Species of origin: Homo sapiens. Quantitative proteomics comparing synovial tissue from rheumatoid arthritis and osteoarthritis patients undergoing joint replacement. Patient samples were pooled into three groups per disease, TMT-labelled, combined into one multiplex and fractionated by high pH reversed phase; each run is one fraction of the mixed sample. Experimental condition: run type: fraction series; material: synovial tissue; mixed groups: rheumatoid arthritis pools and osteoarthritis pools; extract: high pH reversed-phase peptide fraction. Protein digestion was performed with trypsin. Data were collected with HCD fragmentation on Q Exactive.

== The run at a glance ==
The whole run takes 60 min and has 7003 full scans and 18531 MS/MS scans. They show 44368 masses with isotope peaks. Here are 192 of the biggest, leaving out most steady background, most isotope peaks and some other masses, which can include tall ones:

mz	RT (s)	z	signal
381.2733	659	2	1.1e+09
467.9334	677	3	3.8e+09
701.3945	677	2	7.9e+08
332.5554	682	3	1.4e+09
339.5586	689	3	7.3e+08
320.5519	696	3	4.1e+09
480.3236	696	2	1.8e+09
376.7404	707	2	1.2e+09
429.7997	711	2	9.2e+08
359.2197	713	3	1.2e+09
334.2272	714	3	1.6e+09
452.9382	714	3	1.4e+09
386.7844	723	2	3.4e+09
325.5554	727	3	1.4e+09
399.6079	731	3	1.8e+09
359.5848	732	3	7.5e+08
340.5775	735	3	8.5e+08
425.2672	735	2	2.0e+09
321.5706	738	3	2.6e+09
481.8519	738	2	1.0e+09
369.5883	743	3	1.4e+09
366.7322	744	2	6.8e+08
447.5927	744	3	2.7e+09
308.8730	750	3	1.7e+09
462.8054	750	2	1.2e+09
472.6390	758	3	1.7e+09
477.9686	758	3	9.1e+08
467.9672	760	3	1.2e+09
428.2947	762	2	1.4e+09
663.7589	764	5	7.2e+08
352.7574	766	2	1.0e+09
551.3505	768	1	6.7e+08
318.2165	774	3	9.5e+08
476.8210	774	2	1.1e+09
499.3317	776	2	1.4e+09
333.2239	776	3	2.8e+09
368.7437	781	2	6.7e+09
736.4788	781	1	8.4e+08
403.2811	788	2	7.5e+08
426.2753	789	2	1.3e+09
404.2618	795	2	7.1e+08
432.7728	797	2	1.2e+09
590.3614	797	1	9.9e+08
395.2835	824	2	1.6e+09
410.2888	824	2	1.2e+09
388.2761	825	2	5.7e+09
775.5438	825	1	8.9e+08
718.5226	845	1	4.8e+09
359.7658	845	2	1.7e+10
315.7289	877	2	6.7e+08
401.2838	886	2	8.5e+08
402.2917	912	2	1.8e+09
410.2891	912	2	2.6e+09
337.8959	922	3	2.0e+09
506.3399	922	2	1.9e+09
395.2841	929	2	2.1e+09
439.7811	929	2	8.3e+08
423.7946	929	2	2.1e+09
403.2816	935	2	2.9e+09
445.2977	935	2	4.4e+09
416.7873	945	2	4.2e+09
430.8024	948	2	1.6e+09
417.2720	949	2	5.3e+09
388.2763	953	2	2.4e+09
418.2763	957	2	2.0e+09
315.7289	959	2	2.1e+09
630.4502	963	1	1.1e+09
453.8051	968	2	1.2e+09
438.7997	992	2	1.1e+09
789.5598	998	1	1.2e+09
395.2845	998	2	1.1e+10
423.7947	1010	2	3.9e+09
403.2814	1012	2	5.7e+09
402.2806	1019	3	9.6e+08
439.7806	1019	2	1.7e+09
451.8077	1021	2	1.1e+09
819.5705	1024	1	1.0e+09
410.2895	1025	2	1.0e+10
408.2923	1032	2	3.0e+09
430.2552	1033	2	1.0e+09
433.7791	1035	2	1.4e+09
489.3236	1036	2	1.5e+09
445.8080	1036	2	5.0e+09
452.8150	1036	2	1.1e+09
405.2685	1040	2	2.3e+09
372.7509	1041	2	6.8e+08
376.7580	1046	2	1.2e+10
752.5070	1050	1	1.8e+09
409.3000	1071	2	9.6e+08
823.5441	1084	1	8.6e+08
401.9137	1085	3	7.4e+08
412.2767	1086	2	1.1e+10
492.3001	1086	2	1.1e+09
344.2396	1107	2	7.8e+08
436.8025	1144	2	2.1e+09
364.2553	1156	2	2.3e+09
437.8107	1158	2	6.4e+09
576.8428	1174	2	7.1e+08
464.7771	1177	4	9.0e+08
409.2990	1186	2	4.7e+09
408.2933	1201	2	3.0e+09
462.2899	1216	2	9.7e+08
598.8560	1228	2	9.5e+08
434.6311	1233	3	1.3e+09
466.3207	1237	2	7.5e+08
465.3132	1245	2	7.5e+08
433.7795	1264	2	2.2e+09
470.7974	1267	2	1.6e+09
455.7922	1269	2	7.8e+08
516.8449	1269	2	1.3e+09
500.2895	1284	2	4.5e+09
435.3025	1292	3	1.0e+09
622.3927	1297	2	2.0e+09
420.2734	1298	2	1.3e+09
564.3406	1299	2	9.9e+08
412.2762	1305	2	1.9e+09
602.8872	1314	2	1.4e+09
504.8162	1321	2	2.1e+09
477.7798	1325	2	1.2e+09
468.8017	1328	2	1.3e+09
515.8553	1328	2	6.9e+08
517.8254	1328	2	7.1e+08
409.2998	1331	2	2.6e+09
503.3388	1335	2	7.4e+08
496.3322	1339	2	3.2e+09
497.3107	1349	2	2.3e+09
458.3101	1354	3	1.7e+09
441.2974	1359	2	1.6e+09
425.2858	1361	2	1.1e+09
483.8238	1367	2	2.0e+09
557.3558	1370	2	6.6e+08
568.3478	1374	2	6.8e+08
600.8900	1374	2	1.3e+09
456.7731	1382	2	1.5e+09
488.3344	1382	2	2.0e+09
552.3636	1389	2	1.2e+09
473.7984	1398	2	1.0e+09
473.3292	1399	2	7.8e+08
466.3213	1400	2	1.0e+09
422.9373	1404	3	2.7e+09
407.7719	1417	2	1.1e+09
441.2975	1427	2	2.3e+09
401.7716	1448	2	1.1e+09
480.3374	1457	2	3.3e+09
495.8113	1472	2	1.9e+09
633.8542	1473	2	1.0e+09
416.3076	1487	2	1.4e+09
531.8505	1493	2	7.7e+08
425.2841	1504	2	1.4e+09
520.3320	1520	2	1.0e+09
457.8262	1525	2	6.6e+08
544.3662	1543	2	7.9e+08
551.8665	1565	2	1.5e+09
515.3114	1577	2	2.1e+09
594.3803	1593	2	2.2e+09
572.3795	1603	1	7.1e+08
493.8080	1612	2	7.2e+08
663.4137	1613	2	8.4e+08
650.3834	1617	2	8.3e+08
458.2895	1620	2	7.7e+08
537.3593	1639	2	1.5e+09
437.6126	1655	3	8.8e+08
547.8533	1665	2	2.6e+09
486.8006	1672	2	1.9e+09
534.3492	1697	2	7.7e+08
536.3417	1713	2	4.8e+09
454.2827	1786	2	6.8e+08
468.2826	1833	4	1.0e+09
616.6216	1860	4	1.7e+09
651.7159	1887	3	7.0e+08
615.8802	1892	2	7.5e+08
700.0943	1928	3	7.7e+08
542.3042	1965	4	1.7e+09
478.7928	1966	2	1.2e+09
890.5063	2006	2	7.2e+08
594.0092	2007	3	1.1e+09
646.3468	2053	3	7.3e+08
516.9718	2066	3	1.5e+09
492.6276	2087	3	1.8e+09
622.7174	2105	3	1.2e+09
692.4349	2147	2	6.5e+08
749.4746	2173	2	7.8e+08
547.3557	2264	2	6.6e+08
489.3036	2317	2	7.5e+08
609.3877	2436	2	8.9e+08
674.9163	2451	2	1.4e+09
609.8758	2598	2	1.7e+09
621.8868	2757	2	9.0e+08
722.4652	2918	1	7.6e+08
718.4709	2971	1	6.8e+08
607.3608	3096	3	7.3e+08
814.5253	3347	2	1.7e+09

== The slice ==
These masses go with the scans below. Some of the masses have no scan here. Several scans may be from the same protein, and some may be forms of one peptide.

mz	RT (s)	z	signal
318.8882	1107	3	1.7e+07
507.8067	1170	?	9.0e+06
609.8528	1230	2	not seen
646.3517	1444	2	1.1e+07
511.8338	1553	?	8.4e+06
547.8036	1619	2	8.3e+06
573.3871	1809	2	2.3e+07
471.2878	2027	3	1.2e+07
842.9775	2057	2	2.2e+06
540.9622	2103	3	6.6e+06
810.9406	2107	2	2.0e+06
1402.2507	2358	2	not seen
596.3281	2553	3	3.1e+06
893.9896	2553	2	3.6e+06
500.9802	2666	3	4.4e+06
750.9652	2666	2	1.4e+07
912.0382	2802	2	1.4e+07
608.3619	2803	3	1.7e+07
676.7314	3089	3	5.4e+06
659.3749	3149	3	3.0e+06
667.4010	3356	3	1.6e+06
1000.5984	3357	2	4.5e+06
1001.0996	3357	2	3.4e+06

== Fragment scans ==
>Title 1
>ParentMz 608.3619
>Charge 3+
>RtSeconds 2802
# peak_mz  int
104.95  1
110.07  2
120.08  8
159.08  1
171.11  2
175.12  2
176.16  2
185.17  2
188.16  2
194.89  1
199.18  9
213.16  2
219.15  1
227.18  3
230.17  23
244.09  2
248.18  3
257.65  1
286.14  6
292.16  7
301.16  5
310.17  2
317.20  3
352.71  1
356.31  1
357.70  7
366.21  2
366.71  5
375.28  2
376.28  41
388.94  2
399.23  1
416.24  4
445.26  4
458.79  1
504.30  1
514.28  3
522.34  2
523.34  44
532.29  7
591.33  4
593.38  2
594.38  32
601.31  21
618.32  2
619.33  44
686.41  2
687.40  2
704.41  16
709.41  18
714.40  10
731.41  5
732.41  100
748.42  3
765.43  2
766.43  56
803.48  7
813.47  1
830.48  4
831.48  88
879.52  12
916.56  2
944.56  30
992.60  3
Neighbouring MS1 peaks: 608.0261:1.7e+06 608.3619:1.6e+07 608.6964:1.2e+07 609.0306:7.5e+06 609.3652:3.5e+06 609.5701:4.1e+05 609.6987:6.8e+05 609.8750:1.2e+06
Top hit: [TMT6plex]-SQSSLVLIGDAFK[TMT6plex]
Estimated probability: 99%
Source protein: Myomesin-2 (MYOM2, P54296)
Peak identities: 120.08 is imm F; 171.11 is IG internal; 185.17 is LV-CO internal; 199.18 is LI-CO internal; 213.16 is LV internal; 227.18 is LI internal; 230.17 is cleaved tag; 244.09 is GDA internal; 286.14 is IGD internal; 317.20 is b1+; 376.28 is y1+; 399.23 is LIGD internal; 445.26 is b2+; 504.30 is a3+; 514.28 is b3-H2O+; 523.34 is y2+; 532.29 is b3+; 591.33 is a4+; 594.38 is y3+; 601.31 is b4-H2O+; 619.33 is b4+; 704.41 is a5+; 709.41 is y4+; 714.40 is b5-H2O+; 732.41 is b5+; 748.42 is y5-H2O+; 766.43 is y5+; 803.48 is a6+; 813.47 is b6-H2O+; 831.48 is b6+; 879.52 is y6+; 916.56 is a7+; 944.56 is b7+; 992.60 is y7+

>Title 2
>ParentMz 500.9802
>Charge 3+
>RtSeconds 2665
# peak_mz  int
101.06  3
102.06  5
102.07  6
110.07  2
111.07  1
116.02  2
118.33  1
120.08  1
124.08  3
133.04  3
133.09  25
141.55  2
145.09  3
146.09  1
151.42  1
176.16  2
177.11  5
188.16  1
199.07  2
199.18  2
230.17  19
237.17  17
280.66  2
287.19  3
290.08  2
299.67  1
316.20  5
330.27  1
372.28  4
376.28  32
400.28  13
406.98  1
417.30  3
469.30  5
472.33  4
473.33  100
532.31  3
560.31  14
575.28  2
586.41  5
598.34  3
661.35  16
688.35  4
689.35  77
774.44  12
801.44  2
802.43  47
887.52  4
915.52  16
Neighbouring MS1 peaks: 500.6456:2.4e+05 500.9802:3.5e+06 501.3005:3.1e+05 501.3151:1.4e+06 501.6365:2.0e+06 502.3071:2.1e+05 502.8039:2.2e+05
Top hit: [TMT6plex]-GIC[Carbamidomethyl]ELLIPK[TMT6plex]
Estimated probability: 99%
Source protein: Myomesin-2 (MYOM2, P54296)
Peak identities: 102.06 is imm E; 133.04 is imm C(cam); 230.17 is cleaved tag; 237.17 is y2++; 287.19 is b1+; 290.08 is C[Carbamidomethyl]E internal; 372.28 is a2+; 376.28 is y1+; 400.28 is b2+; 473.33 is y2+; 532.31 is a3+; 560.31 is b3+; 586.41 is y3+; 661.35 is a4+; 689.35 is b4+; 774.44 is a5+; 802.43 is b5+; 887.52 is a6+; 915.52 is b6+

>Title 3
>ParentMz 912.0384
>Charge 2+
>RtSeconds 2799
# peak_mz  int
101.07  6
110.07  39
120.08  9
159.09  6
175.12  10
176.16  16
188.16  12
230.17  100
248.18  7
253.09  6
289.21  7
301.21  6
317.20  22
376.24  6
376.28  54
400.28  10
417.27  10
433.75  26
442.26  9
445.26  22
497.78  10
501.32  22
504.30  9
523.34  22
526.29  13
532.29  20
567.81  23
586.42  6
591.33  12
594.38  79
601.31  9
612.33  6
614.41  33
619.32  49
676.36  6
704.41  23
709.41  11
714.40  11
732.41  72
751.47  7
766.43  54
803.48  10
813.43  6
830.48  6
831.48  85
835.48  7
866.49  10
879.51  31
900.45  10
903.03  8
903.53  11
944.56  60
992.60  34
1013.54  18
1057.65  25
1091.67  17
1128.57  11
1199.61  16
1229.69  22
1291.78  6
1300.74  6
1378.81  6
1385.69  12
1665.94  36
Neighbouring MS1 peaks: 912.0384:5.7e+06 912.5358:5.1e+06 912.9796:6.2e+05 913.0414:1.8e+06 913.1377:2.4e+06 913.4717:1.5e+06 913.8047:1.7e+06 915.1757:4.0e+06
Same neutral mass as scan 1, at another charge and at about the same time. Shared peaks include scan 1's b7+, y1+, y2+, y3+, y4+, y5+, y6+ and y7+.
Top hit: [TMT6plex]-SQSSLVLIGDAFK[TMT6plex]
Estimated probability: 99%
Source protein: Myomesin-2 (MYOM2, P54296)
Peak identities: 101.07 is imm Q; 120.08 is imm F; 230.17 is cleaved tag; 289.21 is a1+; 317.20 is b1+; 376.28 is y1+; 417.27 is a2+; 445.26 is b2+; 504.30 is a3+; 523.34 is y2+; 532.29 is b3+; 591.33 is a4+; 594.38 is y3+; 601.31 is b4-H2O+; 619.32 is b4+; 704.41 is a5+; 709.41 is y4+; 714.40 is b5-H2O+; 732.41 is b5+; 766.43 is y5+; 803.48 is a6+; 831.48 is b6+; 879.51 is y6+; 903.03 is precursor-H2O++; 903.53 is precursor-H2O++ isotope; 944.56 is b7+; 992.60 is y7+; 1057.65 is b8+; 1091.67 is y8+; 1229.69 is b10+; 1291.78 is y10+; 1300.74 is b11+; 1378.81 is y11+
Another precursor seems to contribute: [TMT6plex]-AVTLHDQGTAQWADLSSQFYLR (3+), giving 175.12 is y1+; 400.28 is b2+; 501.32 is b3+; 614.41 is b4+; 751.47 is b5+; 866.49 is b6+; 900.45 is y7+; 1013.54 is y8+; 1128.57 is y9+; 1199.61 is y10+; 1385.69 is y11+

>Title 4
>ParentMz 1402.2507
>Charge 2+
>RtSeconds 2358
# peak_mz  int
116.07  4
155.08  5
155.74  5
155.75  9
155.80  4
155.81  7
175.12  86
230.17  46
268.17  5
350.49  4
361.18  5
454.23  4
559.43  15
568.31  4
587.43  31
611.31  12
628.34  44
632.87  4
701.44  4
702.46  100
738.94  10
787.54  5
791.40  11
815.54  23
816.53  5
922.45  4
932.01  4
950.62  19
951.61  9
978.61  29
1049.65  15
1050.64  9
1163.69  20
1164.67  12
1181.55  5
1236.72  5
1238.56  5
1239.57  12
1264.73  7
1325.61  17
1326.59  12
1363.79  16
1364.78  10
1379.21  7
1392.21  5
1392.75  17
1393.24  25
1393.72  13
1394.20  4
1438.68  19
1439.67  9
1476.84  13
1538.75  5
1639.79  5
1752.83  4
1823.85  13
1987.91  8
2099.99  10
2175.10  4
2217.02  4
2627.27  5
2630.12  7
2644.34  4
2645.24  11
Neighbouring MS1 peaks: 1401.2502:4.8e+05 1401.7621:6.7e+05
Top hit: [TMT6plex]-K[TMT6plex]DLYANTVLSGGSTM[Oxidation]YPGIADR
Estimated probability: 90%
Source protein: Beta-actin-like protein 2 (ACTBL2, Q562R1)
Peak identities: 155.08 is PG internal; 175.12 is y1+; 230.17 is cleaved tag; 268.17 is PGI internal; 361.18 is y3+; 454.23 is PGIAD internal; 559.43 is a1+; 587.43 is b1+; 611.31 is y6-NH3+; 628.34 is y6+; 702.46 is b2+; 787.54 is a3+; 791.40 is y7+; 815.54 is b3+; 978.61 is b4+; 1049.65 is b5+; 1163.69 is b6+; 1264.73 is b7+; 1363.79 is b8+; 1393.24 is precursor-H2O++; 1393.72 is precursor-NH3++; 2217.02 is y21+

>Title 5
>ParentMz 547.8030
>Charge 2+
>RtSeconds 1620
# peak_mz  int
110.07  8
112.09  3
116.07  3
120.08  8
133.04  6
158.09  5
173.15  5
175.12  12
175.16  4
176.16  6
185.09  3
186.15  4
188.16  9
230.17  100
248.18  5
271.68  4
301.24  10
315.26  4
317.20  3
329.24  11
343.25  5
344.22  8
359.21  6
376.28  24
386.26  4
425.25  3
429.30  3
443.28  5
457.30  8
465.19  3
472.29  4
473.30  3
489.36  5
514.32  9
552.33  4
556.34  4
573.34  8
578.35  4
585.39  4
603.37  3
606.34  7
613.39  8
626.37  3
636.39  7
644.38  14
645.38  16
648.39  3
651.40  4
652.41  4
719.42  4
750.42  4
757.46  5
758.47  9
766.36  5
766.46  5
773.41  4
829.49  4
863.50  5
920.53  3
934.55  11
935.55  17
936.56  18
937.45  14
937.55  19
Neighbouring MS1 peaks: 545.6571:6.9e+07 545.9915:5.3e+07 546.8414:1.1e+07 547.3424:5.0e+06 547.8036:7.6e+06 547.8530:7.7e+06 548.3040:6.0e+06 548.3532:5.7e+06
Top hit: [TMT6plex]-VQGVC[Carbamidomethyl]FR
Estimated probability: 98%
Source protein: Acylphosphatase-2 (ACYP2, P14621)
Peak identities: 112.09 is imm R-NH3; 120.08 is imm F; 133.04 is imm C(cam); 158.09 is y1-NH3+; 175.12 is y1+; 230.17 is cleaved tag; 301.24 is a1+; 329.24 is b1+; 429.30 is a2+; 457.30 is b2+; 465.19 is y3-NH3+; 514.32 is b3+; 585.39 is a4+; 613.39 is b4+; 766.36 is y6+; 773.41 is b5+

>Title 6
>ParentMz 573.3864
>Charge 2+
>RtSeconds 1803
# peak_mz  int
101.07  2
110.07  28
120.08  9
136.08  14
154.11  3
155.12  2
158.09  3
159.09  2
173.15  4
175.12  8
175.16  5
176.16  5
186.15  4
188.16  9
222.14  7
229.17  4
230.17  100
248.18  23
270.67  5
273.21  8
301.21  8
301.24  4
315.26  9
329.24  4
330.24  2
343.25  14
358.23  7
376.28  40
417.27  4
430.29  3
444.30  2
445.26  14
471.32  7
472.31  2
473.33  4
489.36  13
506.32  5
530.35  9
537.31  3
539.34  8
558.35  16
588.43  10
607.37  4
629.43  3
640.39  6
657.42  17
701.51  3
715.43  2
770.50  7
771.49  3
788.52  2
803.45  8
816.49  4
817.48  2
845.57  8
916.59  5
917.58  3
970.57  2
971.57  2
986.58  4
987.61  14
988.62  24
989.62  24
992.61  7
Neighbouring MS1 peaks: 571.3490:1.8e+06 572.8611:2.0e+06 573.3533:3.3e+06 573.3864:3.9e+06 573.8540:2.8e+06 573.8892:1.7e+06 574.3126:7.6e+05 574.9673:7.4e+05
Top hit: [TMT6plex]-AGSIVLK[TMT6plex]
Estimated probability: 99%
Source protein: Actin-related protein 2/3 complex subunit 5 (ARPC5, O15511)
Peak identities: 230.17 is cleaved tag; 273.21 is a1+; 301.21 is b1+; 330.24 is a2+; 358.23 is b2+; 376.28 is y1+; 417.27 is a3+; 445.26 is b3+; 489.36 is y2+; 530.35 is a4+; 558.35 is b4+; 588.43 is y3+; 657.42 is b5+; 770.50 is b6+; 845.57 is y6+

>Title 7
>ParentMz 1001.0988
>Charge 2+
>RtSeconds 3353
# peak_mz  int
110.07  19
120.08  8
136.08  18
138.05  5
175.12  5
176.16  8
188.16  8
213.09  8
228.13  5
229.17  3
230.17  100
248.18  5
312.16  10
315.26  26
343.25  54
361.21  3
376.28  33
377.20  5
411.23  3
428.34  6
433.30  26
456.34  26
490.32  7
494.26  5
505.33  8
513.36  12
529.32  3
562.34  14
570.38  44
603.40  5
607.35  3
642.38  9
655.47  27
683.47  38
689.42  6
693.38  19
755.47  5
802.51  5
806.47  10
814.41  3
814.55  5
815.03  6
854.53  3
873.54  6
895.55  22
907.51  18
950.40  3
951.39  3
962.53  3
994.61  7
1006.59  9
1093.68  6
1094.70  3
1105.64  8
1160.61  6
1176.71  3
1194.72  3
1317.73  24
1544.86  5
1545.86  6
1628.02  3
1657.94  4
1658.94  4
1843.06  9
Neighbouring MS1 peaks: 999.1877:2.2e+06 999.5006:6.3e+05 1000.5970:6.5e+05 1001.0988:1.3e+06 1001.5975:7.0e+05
Top hit: [TMT6plex]-LIGGLPDVVTIMEGK[TMT6plex] at M+1
Estimated probability: 99%
Source protein: Myomesin-2 (MYOM2, P54296)
Peak identities: 213.09 is PD internal; 228.13 is IGG internal; 230.17 is cleaved tag; 312.16 is PDV internal; 315.26 is a1+; 343.25 is b1+; 376.28 is y1+; 411.23 is PDVV internal; 428.34 is a2+; 433.30 is y2+; 456.34 is b2+; 513.36 is b3+; 562.34 is y3+; 570.38 is b4+; 655.47 is a5+; 683.47 is b5+; 693.38 is y4+; 806.47 is y5+; 895.55 is b7+; 907.51 is y6+; 994.61 is b8+; 1006.59 is y7+; 1093.68 is b9+; 1105.64 is y8+; 1176.71 is b10-H2O+; 1194.72 is b10+; 1317.73 is y10+; 1544.86 is y13+; 1545.86 is y13+ isotope; 1657.94 is y14+; 1658.94 is y14+ isotope

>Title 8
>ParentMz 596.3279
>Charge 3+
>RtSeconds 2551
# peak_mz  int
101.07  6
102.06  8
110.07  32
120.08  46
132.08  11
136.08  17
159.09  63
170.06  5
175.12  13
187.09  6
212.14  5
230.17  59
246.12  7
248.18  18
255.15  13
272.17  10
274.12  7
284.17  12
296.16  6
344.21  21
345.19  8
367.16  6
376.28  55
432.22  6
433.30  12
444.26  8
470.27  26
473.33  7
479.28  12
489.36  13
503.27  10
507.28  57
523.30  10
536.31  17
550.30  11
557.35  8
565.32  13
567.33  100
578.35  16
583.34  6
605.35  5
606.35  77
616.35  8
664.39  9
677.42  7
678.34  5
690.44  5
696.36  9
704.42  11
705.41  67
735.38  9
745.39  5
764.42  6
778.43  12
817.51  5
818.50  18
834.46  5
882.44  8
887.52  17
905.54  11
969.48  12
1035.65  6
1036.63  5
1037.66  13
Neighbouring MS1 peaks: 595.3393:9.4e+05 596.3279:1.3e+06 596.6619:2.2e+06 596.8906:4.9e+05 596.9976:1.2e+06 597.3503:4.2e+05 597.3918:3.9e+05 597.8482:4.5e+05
Top hit: [TMT6plex]-NYVVLSWEPPTPR
Estimated probability: 99%
Source protein: Myomesin-2 (MYOM2, P54296)
Peak identities: 102.06 is imm E; 136.08 is imm Y; 159.09 is imm W; 175.12 is y1+; 230.17 is cleaved tag; 246.12 is SW-CO internal; 255.15 is y2-NH3+; 272.17 is y2+; 274.12 is SW internal; 284.17 is y5++; 296.16 is PPT internal; 344.21 is b1+; 470.27 is y4+; 479.28 is a2+; 507.28 is b2+; 550.30 is y5-NH3+; 567.33 is y5+; 578.35 is a3+; 606.35 is b3+; 677.42 is a4+; 696.36 is y6+; 705.41 is b4+; 818.50 is b5+; 882.44 is y7+; 887.52 is b6-H2O+; 905.54 is b6+; 969.48 is y8+

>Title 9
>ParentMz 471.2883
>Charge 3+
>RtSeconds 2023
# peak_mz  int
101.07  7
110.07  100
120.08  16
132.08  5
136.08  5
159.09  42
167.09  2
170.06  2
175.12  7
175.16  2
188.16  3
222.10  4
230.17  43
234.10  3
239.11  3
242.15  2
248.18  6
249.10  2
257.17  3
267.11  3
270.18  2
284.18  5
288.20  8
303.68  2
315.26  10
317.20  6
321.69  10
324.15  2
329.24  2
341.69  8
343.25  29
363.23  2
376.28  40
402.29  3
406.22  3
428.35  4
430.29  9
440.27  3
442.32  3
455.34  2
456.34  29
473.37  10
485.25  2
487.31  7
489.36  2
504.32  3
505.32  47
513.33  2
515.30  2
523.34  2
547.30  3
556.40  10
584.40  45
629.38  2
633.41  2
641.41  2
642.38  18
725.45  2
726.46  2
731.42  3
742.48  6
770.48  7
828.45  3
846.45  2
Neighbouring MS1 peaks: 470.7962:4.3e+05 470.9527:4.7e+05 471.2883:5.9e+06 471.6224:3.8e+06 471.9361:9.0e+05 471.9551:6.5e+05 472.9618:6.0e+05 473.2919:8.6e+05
Top hit: [TMT6plex]-LLQWHEK[TMT6plex]
Estimated probability: 99%
Source protein: Actin-related protein 2/3 complex subunit 5 (ARPC5, O15511) (or a close relative)
Peak identities: 101.07 is imm Q; 110.07 is imm H; 159.09 is imm W; 230.17 is cleaved tag; 239.11 is HE-CO internal; 242.15 is LQ internal; 249.10 is HE-H2O internal; 267.11 is HE internal; 315.26 is a1+; 321.69 is y3++; 324.15 is WH internal; 343.25 is b1+; 376.28 is y1+; 406.22 is y4-NH3++; 428.35 is a2+; 456.34 is b2+; 487.31 is y2-H2O+; 505.32 is y2+; 556.40 is a3+; 584.40 is b3+; 642.38 is y3+; 742.48 is a4+; 770.48 is b4+; 828.45 is y4+

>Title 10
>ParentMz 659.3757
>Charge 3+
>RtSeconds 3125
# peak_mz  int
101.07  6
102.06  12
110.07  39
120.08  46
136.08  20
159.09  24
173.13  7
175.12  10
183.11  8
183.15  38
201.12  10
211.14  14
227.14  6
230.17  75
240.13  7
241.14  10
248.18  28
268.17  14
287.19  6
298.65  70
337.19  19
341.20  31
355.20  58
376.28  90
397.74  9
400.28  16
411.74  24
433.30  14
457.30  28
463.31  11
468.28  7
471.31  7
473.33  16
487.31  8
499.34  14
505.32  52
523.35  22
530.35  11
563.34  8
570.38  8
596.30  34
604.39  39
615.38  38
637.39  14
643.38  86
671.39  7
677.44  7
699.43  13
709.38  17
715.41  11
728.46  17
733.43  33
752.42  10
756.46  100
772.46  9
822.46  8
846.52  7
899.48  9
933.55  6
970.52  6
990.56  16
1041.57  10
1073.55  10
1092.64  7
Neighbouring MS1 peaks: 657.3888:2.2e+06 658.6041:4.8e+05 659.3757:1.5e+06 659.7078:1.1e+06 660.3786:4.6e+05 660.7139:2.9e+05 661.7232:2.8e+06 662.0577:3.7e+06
Top hit: [TMT6plex]-GGHDIILAAFDNFK[TMT6plex]
Estimated probability: 99%
Source protein: Formin-like protein 1 (FMNL1, O95466)
Peak identities: 110.07 is imm H; 120.08 is imm F; 230.17 is cleaved tag; 241.14 is b3++; 287.19 is b1+; 298.65 is b4++; 355.20 is b5++; 376.28 is y1+; 411.74 is b6++; 468.28 is b7++; 523.35 is y2+; 596.30 is b4+; 637.39 is y3+; 709.38 is b5+; 752.42 is y4+; 822.46 is b6+; 899.48 is y5+; 970.52 is y6+; 1041.57 is y7+

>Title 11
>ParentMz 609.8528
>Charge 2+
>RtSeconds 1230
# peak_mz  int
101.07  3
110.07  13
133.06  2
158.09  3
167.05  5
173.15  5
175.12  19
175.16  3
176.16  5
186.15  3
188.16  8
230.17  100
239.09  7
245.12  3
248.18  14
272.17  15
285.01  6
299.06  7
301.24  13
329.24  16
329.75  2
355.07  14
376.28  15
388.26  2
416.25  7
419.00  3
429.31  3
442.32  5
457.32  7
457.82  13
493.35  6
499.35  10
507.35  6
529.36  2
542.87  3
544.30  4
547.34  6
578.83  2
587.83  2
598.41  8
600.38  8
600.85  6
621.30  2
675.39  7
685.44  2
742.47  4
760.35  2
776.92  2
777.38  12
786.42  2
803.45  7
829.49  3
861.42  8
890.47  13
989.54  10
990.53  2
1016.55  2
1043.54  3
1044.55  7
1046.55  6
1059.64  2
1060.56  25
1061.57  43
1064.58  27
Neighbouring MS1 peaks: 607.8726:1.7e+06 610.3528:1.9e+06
Top hit: [TMT6plex]-VLGVSGSQSR
Estimated probability: 99%
Source protein: Cytosolic phospholipase A2 (PLA2G4A, P47712)
Peak identities: 101.07 is imm Q; 158.09 is y1-NH3+; 175.12 is y1+; 230.17 is cleaved tag; 245.12 is y2-NH3+; 301.24 is a1+; 329.24 is b1+; 442.32 is b2+; 499.35 is b3+; 598.41 is b4+; 600.85 is precursor-H2O++; 621.30 is y6+; 685.44 is b5+; 742.47 is b6+; 760.35 is y8-NH3+; 777.38 is y8+; 829.49 is b7+; 890.47 is y9+

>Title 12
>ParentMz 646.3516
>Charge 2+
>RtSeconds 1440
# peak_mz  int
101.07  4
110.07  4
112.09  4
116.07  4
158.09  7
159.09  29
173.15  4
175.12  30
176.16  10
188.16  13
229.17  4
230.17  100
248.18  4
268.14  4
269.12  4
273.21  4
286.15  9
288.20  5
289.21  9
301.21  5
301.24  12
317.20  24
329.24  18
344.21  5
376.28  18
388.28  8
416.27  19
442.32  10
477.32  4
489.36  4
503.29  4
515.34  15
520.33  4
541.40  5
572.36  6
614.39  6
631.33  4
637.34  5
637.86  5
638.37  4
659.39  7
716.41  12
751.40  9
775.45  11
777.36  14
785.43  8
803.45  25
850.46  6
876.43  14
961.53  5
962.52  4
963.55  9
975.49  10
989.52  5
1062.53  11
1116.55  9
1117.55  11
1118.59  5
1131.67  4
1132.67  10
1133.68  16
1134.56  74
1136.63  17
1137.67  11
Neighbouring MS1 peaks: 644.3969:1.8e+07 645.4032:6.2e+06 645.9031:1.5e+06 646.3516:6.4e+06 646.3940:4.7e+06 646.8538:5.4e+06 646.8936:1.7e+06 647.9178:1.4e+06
Top hit: [TMT6plex]-SVVGSGSWQR
Estimated probability: 99%
Source protein: Myomesin-2 (MYOM2, P54296)
Peak identities: 101.07 is imm Q; 112.09 is imm R-NH3; 158.09 is y1-NH3+; 159.09 is imm W; 175.12 is y1+; 230.17 is cleaved tag; 286.15 is y2-NH3+; 289.21 is a1+; 317.20 is b1+; 388.28 is a2+; 416.27 is b2+; 515.34 is b3+; 572.36 is b4+; 637.34 is precursor-H2O++; 659.39 is b5+; 716.41 is b6+; 775.45 is a7+; 777.36 is y7+; 785.43 is b7-H2O+; 803.45 is b7+; 876.43 is y8+; 961.53 is a8+; 975.49 is y9+; 989.52 is b8+

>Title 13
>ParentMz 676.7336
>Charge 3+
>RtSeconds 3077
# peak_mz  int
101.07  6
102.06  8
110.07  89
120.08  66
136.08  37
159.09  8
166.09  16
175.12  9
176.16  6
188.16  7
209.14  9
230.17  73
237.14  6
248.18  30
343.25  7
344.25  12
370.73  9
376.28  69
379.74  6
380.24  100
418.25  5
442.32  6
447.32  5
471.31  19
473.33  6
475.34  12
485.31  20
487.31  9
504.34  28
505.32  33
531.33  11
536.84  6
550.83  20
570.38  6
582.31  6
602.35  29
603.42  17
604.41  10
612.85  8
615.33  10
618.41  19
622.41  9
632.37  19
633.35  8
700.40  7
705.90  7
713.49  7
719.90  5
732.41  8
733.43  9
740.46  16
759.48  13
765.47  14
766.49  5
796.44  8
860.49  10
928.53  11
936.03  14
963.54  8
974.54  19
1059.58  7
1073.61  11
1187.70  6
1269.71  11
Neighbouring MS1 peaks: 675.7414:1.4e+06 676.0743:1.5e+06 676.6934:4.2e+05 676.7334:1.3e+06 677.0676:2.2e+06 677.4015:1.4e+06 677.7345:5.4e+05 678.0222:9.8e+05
Top hit: [TMT6plex]-GK[TMT6plex]DPLMYFIEK[TMT6plex]
Estimated probability: 99%
Source protein: Myomesin-2 (MYOM2, P54296)
Peak identities: 102.06 is imm E; 120.08 is imm F; 136.08 is imm Y; 230.17 is cleaved tag; 376.28 is y1+; 380.24 is b3++; 485.31 is b5++; 487.31 is y2-H2O+; 505.32 is y2+; 550.83 is b6++; 618.41 is y3+; 705.90 is b8++; 759.48 is b3+; 765.47 is y4+; 928.53 is y5+; 1059.58 is y6+; 1269.71 is y8+
Another precursor seems to contribute: [TMT6plex]-STITLDGGVLVHVQK[TMT6plex] (3+), giving 418.25 is b2+; 504.34 is y2+; 531.33 is b3+; 740.46 is y4+; 860.49 is b6+; 974.54 is b8+; 1073.61 is b9+

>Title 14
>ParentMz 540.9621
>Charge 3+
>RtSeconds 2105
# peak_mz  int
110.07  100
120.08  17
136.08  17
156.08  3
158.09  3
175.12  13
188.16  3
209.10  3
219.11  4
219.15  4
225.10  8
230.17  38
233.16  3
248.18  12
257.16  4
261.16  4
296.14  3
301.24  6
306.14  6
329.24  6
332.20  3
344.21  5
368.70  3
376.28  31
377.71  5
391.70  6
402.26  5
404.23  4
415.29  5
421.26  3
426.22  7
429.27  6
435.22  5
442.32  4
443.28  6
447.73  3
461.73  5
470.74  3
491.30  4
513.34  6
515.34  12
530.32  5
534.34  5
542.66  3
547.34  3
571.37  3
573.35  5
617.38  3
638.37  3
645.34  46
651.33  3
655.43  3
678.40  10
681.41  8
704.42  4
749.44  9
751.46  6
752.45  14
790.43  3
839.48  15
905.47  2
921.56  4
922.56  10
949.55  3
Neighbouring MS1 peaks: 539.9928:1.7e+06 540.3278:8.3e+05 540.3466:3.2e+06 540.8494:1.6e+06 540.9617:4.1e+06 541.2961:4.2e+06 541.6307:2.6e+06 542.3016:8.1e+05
Top hit: [TMT6plex]-GGVSDHSAFLFVR
Estimated probability: 99%
Source protein: Myomesin-2 (MYOM2, P54296)
Peak identities: 110.07 is imm H; 120.08 is imm F; 158.09 is y1-NH3+; 175.12 is y1+; 219.11 is AF internal; 225.10 is HS internal; 230.17 is cleaved tag; 233.16 is FL-CO internal; 257.16 is y2-NH3+; 261.16 is FL internal; 296.14 is HSA internal; 306.14 is SAF internal; 332.20 is AFL internal; 344.21 is b2+; 391.70 is b6++; 404.23 is y3-NH3+; 415.29 is a3+; 421.26 is y3+; 426.22 is b7-H2O++; 435.22 is b7++; 443.28 is b3+; 461.73 is b8-H2O++; 470.74 is b8++; 530.32 is b4+; 534.34 is y4+; 645.34 is b5+; 681.41 is y5+; 752.45 is y6+; 839.48 is y7+

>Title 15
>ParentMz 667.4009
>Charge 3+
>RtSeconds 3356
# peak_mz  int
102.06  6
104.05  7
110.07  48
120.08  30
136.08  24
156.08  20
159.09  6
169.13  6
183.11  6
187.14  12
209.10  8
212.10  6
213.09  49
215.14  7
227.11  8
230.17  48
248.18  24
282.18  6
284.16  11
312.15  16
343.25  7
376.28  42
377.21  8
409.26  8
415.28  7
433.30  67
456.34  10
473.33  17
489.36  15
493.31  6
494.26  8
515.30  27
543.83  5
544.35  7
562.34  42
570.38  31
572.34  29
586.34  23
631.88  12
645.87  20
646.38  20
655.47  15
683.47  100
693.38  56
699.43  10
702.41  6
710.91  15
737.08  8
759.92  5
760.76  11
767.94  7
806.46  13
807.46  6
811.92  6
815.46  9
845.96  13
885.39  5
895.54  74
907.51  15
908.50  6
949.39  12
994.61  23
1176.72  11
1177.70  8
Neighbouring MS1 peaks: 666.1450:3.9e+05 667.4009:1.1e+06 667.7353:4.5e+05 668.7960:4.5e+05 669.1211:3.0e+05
Top hit: [TMT6plex]-LIGGLPDVVTIMEGK[TMT6plex]
Estimated probability: 99%
Source protein: Myomesin-2 (MYOM2, P54296)
Peak identities: 102.06 is imm E; 104.05 is imm M; 187.14 is TI-CO internal; 213.09 is PD internal; 215.14 is TI internal; 230.17 is cleaved tag; 312.15 is PDV internal; 343.25 is b1+; 376.28 is y1+; 433.30 is y2+; 456.34 is b2+; 562.34 is y3+; 570.38 is b4+; 655.47 is a5+; 683.47 is b5+; 693.38 is y4+; 806.46 is y5+; 895.54 is b7+; 907.51 is y6+; 994.61 is b8+; 1176.72 is b10-H2O+

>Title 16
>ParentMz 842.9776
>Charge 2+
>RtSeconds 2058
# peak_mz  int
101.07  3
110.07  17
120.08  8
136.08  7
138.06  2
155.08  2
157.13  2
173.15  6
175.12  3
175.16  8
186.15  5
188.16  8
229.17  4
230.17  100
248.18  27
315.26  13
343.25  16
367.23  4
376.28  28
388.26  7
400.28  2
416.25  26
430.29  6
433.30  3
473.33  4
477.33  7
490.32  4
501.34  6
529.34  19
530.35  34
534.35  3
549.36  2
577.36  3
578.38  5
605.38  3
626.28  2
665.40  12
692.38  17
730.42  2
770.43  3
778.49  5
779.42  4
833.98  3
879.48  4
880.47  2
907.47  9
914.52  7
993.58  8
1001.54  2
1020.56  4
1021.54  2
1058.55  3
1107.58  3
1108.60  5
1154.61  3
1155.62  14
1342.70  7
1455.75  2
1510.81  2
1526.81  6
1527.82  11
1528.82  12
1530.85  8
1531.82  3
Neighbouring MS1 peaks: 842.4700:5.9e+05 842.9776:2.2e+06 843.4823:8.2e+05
Top hit: [TMT6plex]-ISFDSQISTTK[TMT6plex]
Estimated probability: 99%
Source protein: Laminin subunit alpha-5 (LAMA5, O15230)
Peak identities: 101.07 is imm Q; 120.08 is imm F; 230.17 is cleaved tag; 315.26 is a1+; 343.25 is b1+; 376.28 is y1+; 430.29 is b2+; 477.33 is y2+; 549.36 is a3+; 577.36 is b3+; 665.40 is y4+; 692.38 is b4+; 778.49 is y5+; 779.42 is b5+; 833.98 is precursor-H2O++; 879.48 is a6+; 907.47 is b6+; 993.58 is y7+; 1020.56 is b7+; 1107.58 is b8+; 1108.60 is y8+; 1342.70 is y10+

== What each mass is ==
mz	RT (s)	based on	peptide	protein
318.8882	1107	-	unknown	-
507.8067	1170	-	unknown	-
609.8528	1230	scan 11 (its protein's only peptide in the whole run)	[TMT6plex]-VLGVSGSQSR	PLA2G4A (rests on one peptide)
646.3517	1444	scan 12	[TMT6plex]-SVVGSGSWQR	MYOM2
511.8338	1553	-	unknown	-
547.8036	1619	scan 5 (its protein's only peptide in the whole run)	[TMT6plex]-VQGVC[Carbamidomethyl]FR	ACYP2 (rests on one peptide)
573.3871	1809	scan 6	[TMT6plex]-AGSIVLK[TMT6plex]	ARPC5
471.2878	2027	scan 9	[TMT6plex]-LLQWHEK[TMT6plex]	ARPC5 (or a close relative)
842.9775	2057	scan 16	[TMT6plex]-ISFDSQISTTK[TMT6plex]	LAMA5
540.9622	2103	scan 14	[TMT6plex]-GGVSDHSAFLFVR	MYOM2
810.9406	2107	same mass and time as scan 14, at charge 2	[TMT6plex]-GGVSDHSAFLFVR	MYOM2
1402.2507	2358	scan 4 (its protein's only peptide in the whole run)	[TMT6plex]-K[TMT6plex]DLYANTVLSGGSTM[Oxidation]YPGIADR	ACTBL2 (rests on one peptide)
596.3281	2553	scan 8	[TMT6plex]-NYVVLSWEPPTPR	MYOM2
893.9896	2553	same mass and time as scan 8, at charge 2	[TMT6plex]-NYVVLSWEPPTPR	MYOM2
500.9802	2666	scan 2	[TMT6plex]-GIC[Carbamidomethyl]ELLIPK[TMT6plex]	MYOM2
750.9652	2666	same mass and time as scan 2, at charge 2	[TMT6plex]-GIC[Carbamidomethyl]ELLIPK[TMT6plex]	MYOM2
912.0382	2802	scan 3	[TMT6plex]-SQSSLVLIGDAFK[TMT6plex]	MYOM2
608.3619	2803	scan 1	[TMT6plex]-SQSSLVLIGDAFK[TMT6plex]	MYOM2
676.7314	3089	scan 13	[TMT6plex]-GK[TMT6plex]DPLMYFIEK[TMT6plex]	MYOM2
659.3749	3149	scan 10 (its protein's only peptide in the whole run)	[TMT6plex]-GGHDIILAAFDNFK[TMT6plex]	FMNL1 (rests on one peptide)
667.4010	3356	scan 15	[TMT6plex]-LIGGLPDVVTIMEGK[TMT6plex]	MYOM2
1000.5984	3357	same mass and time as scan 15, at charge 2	[TMT6plex]-LIGGLPDVVTIMEGK[TMT6plex]	MYOM2
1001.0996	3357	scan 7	[TMT6plex]-LIGGLPDVVTIMEGK[TMT6plex] at M+1	MYOM2

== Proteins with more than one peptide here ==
- Scans 1, 2, 3, 7, 8, 12, 13, 14 and 15: 7 peptides of Myomesin-2 (MYOM2, P54296). These scans cover residues 361-373, 525-558, 1099-1111, 1181-1189 and 1346-1360 of its 1465 residues.
- Scans 6 and 9: 2 peptides of Actin-related protein 2/3 complex subunit 5 (ARPC5, O15511). These scans cover residues 75-81 and 125-131 of its 151 residues. 1 of the peptides could also come from a close relative.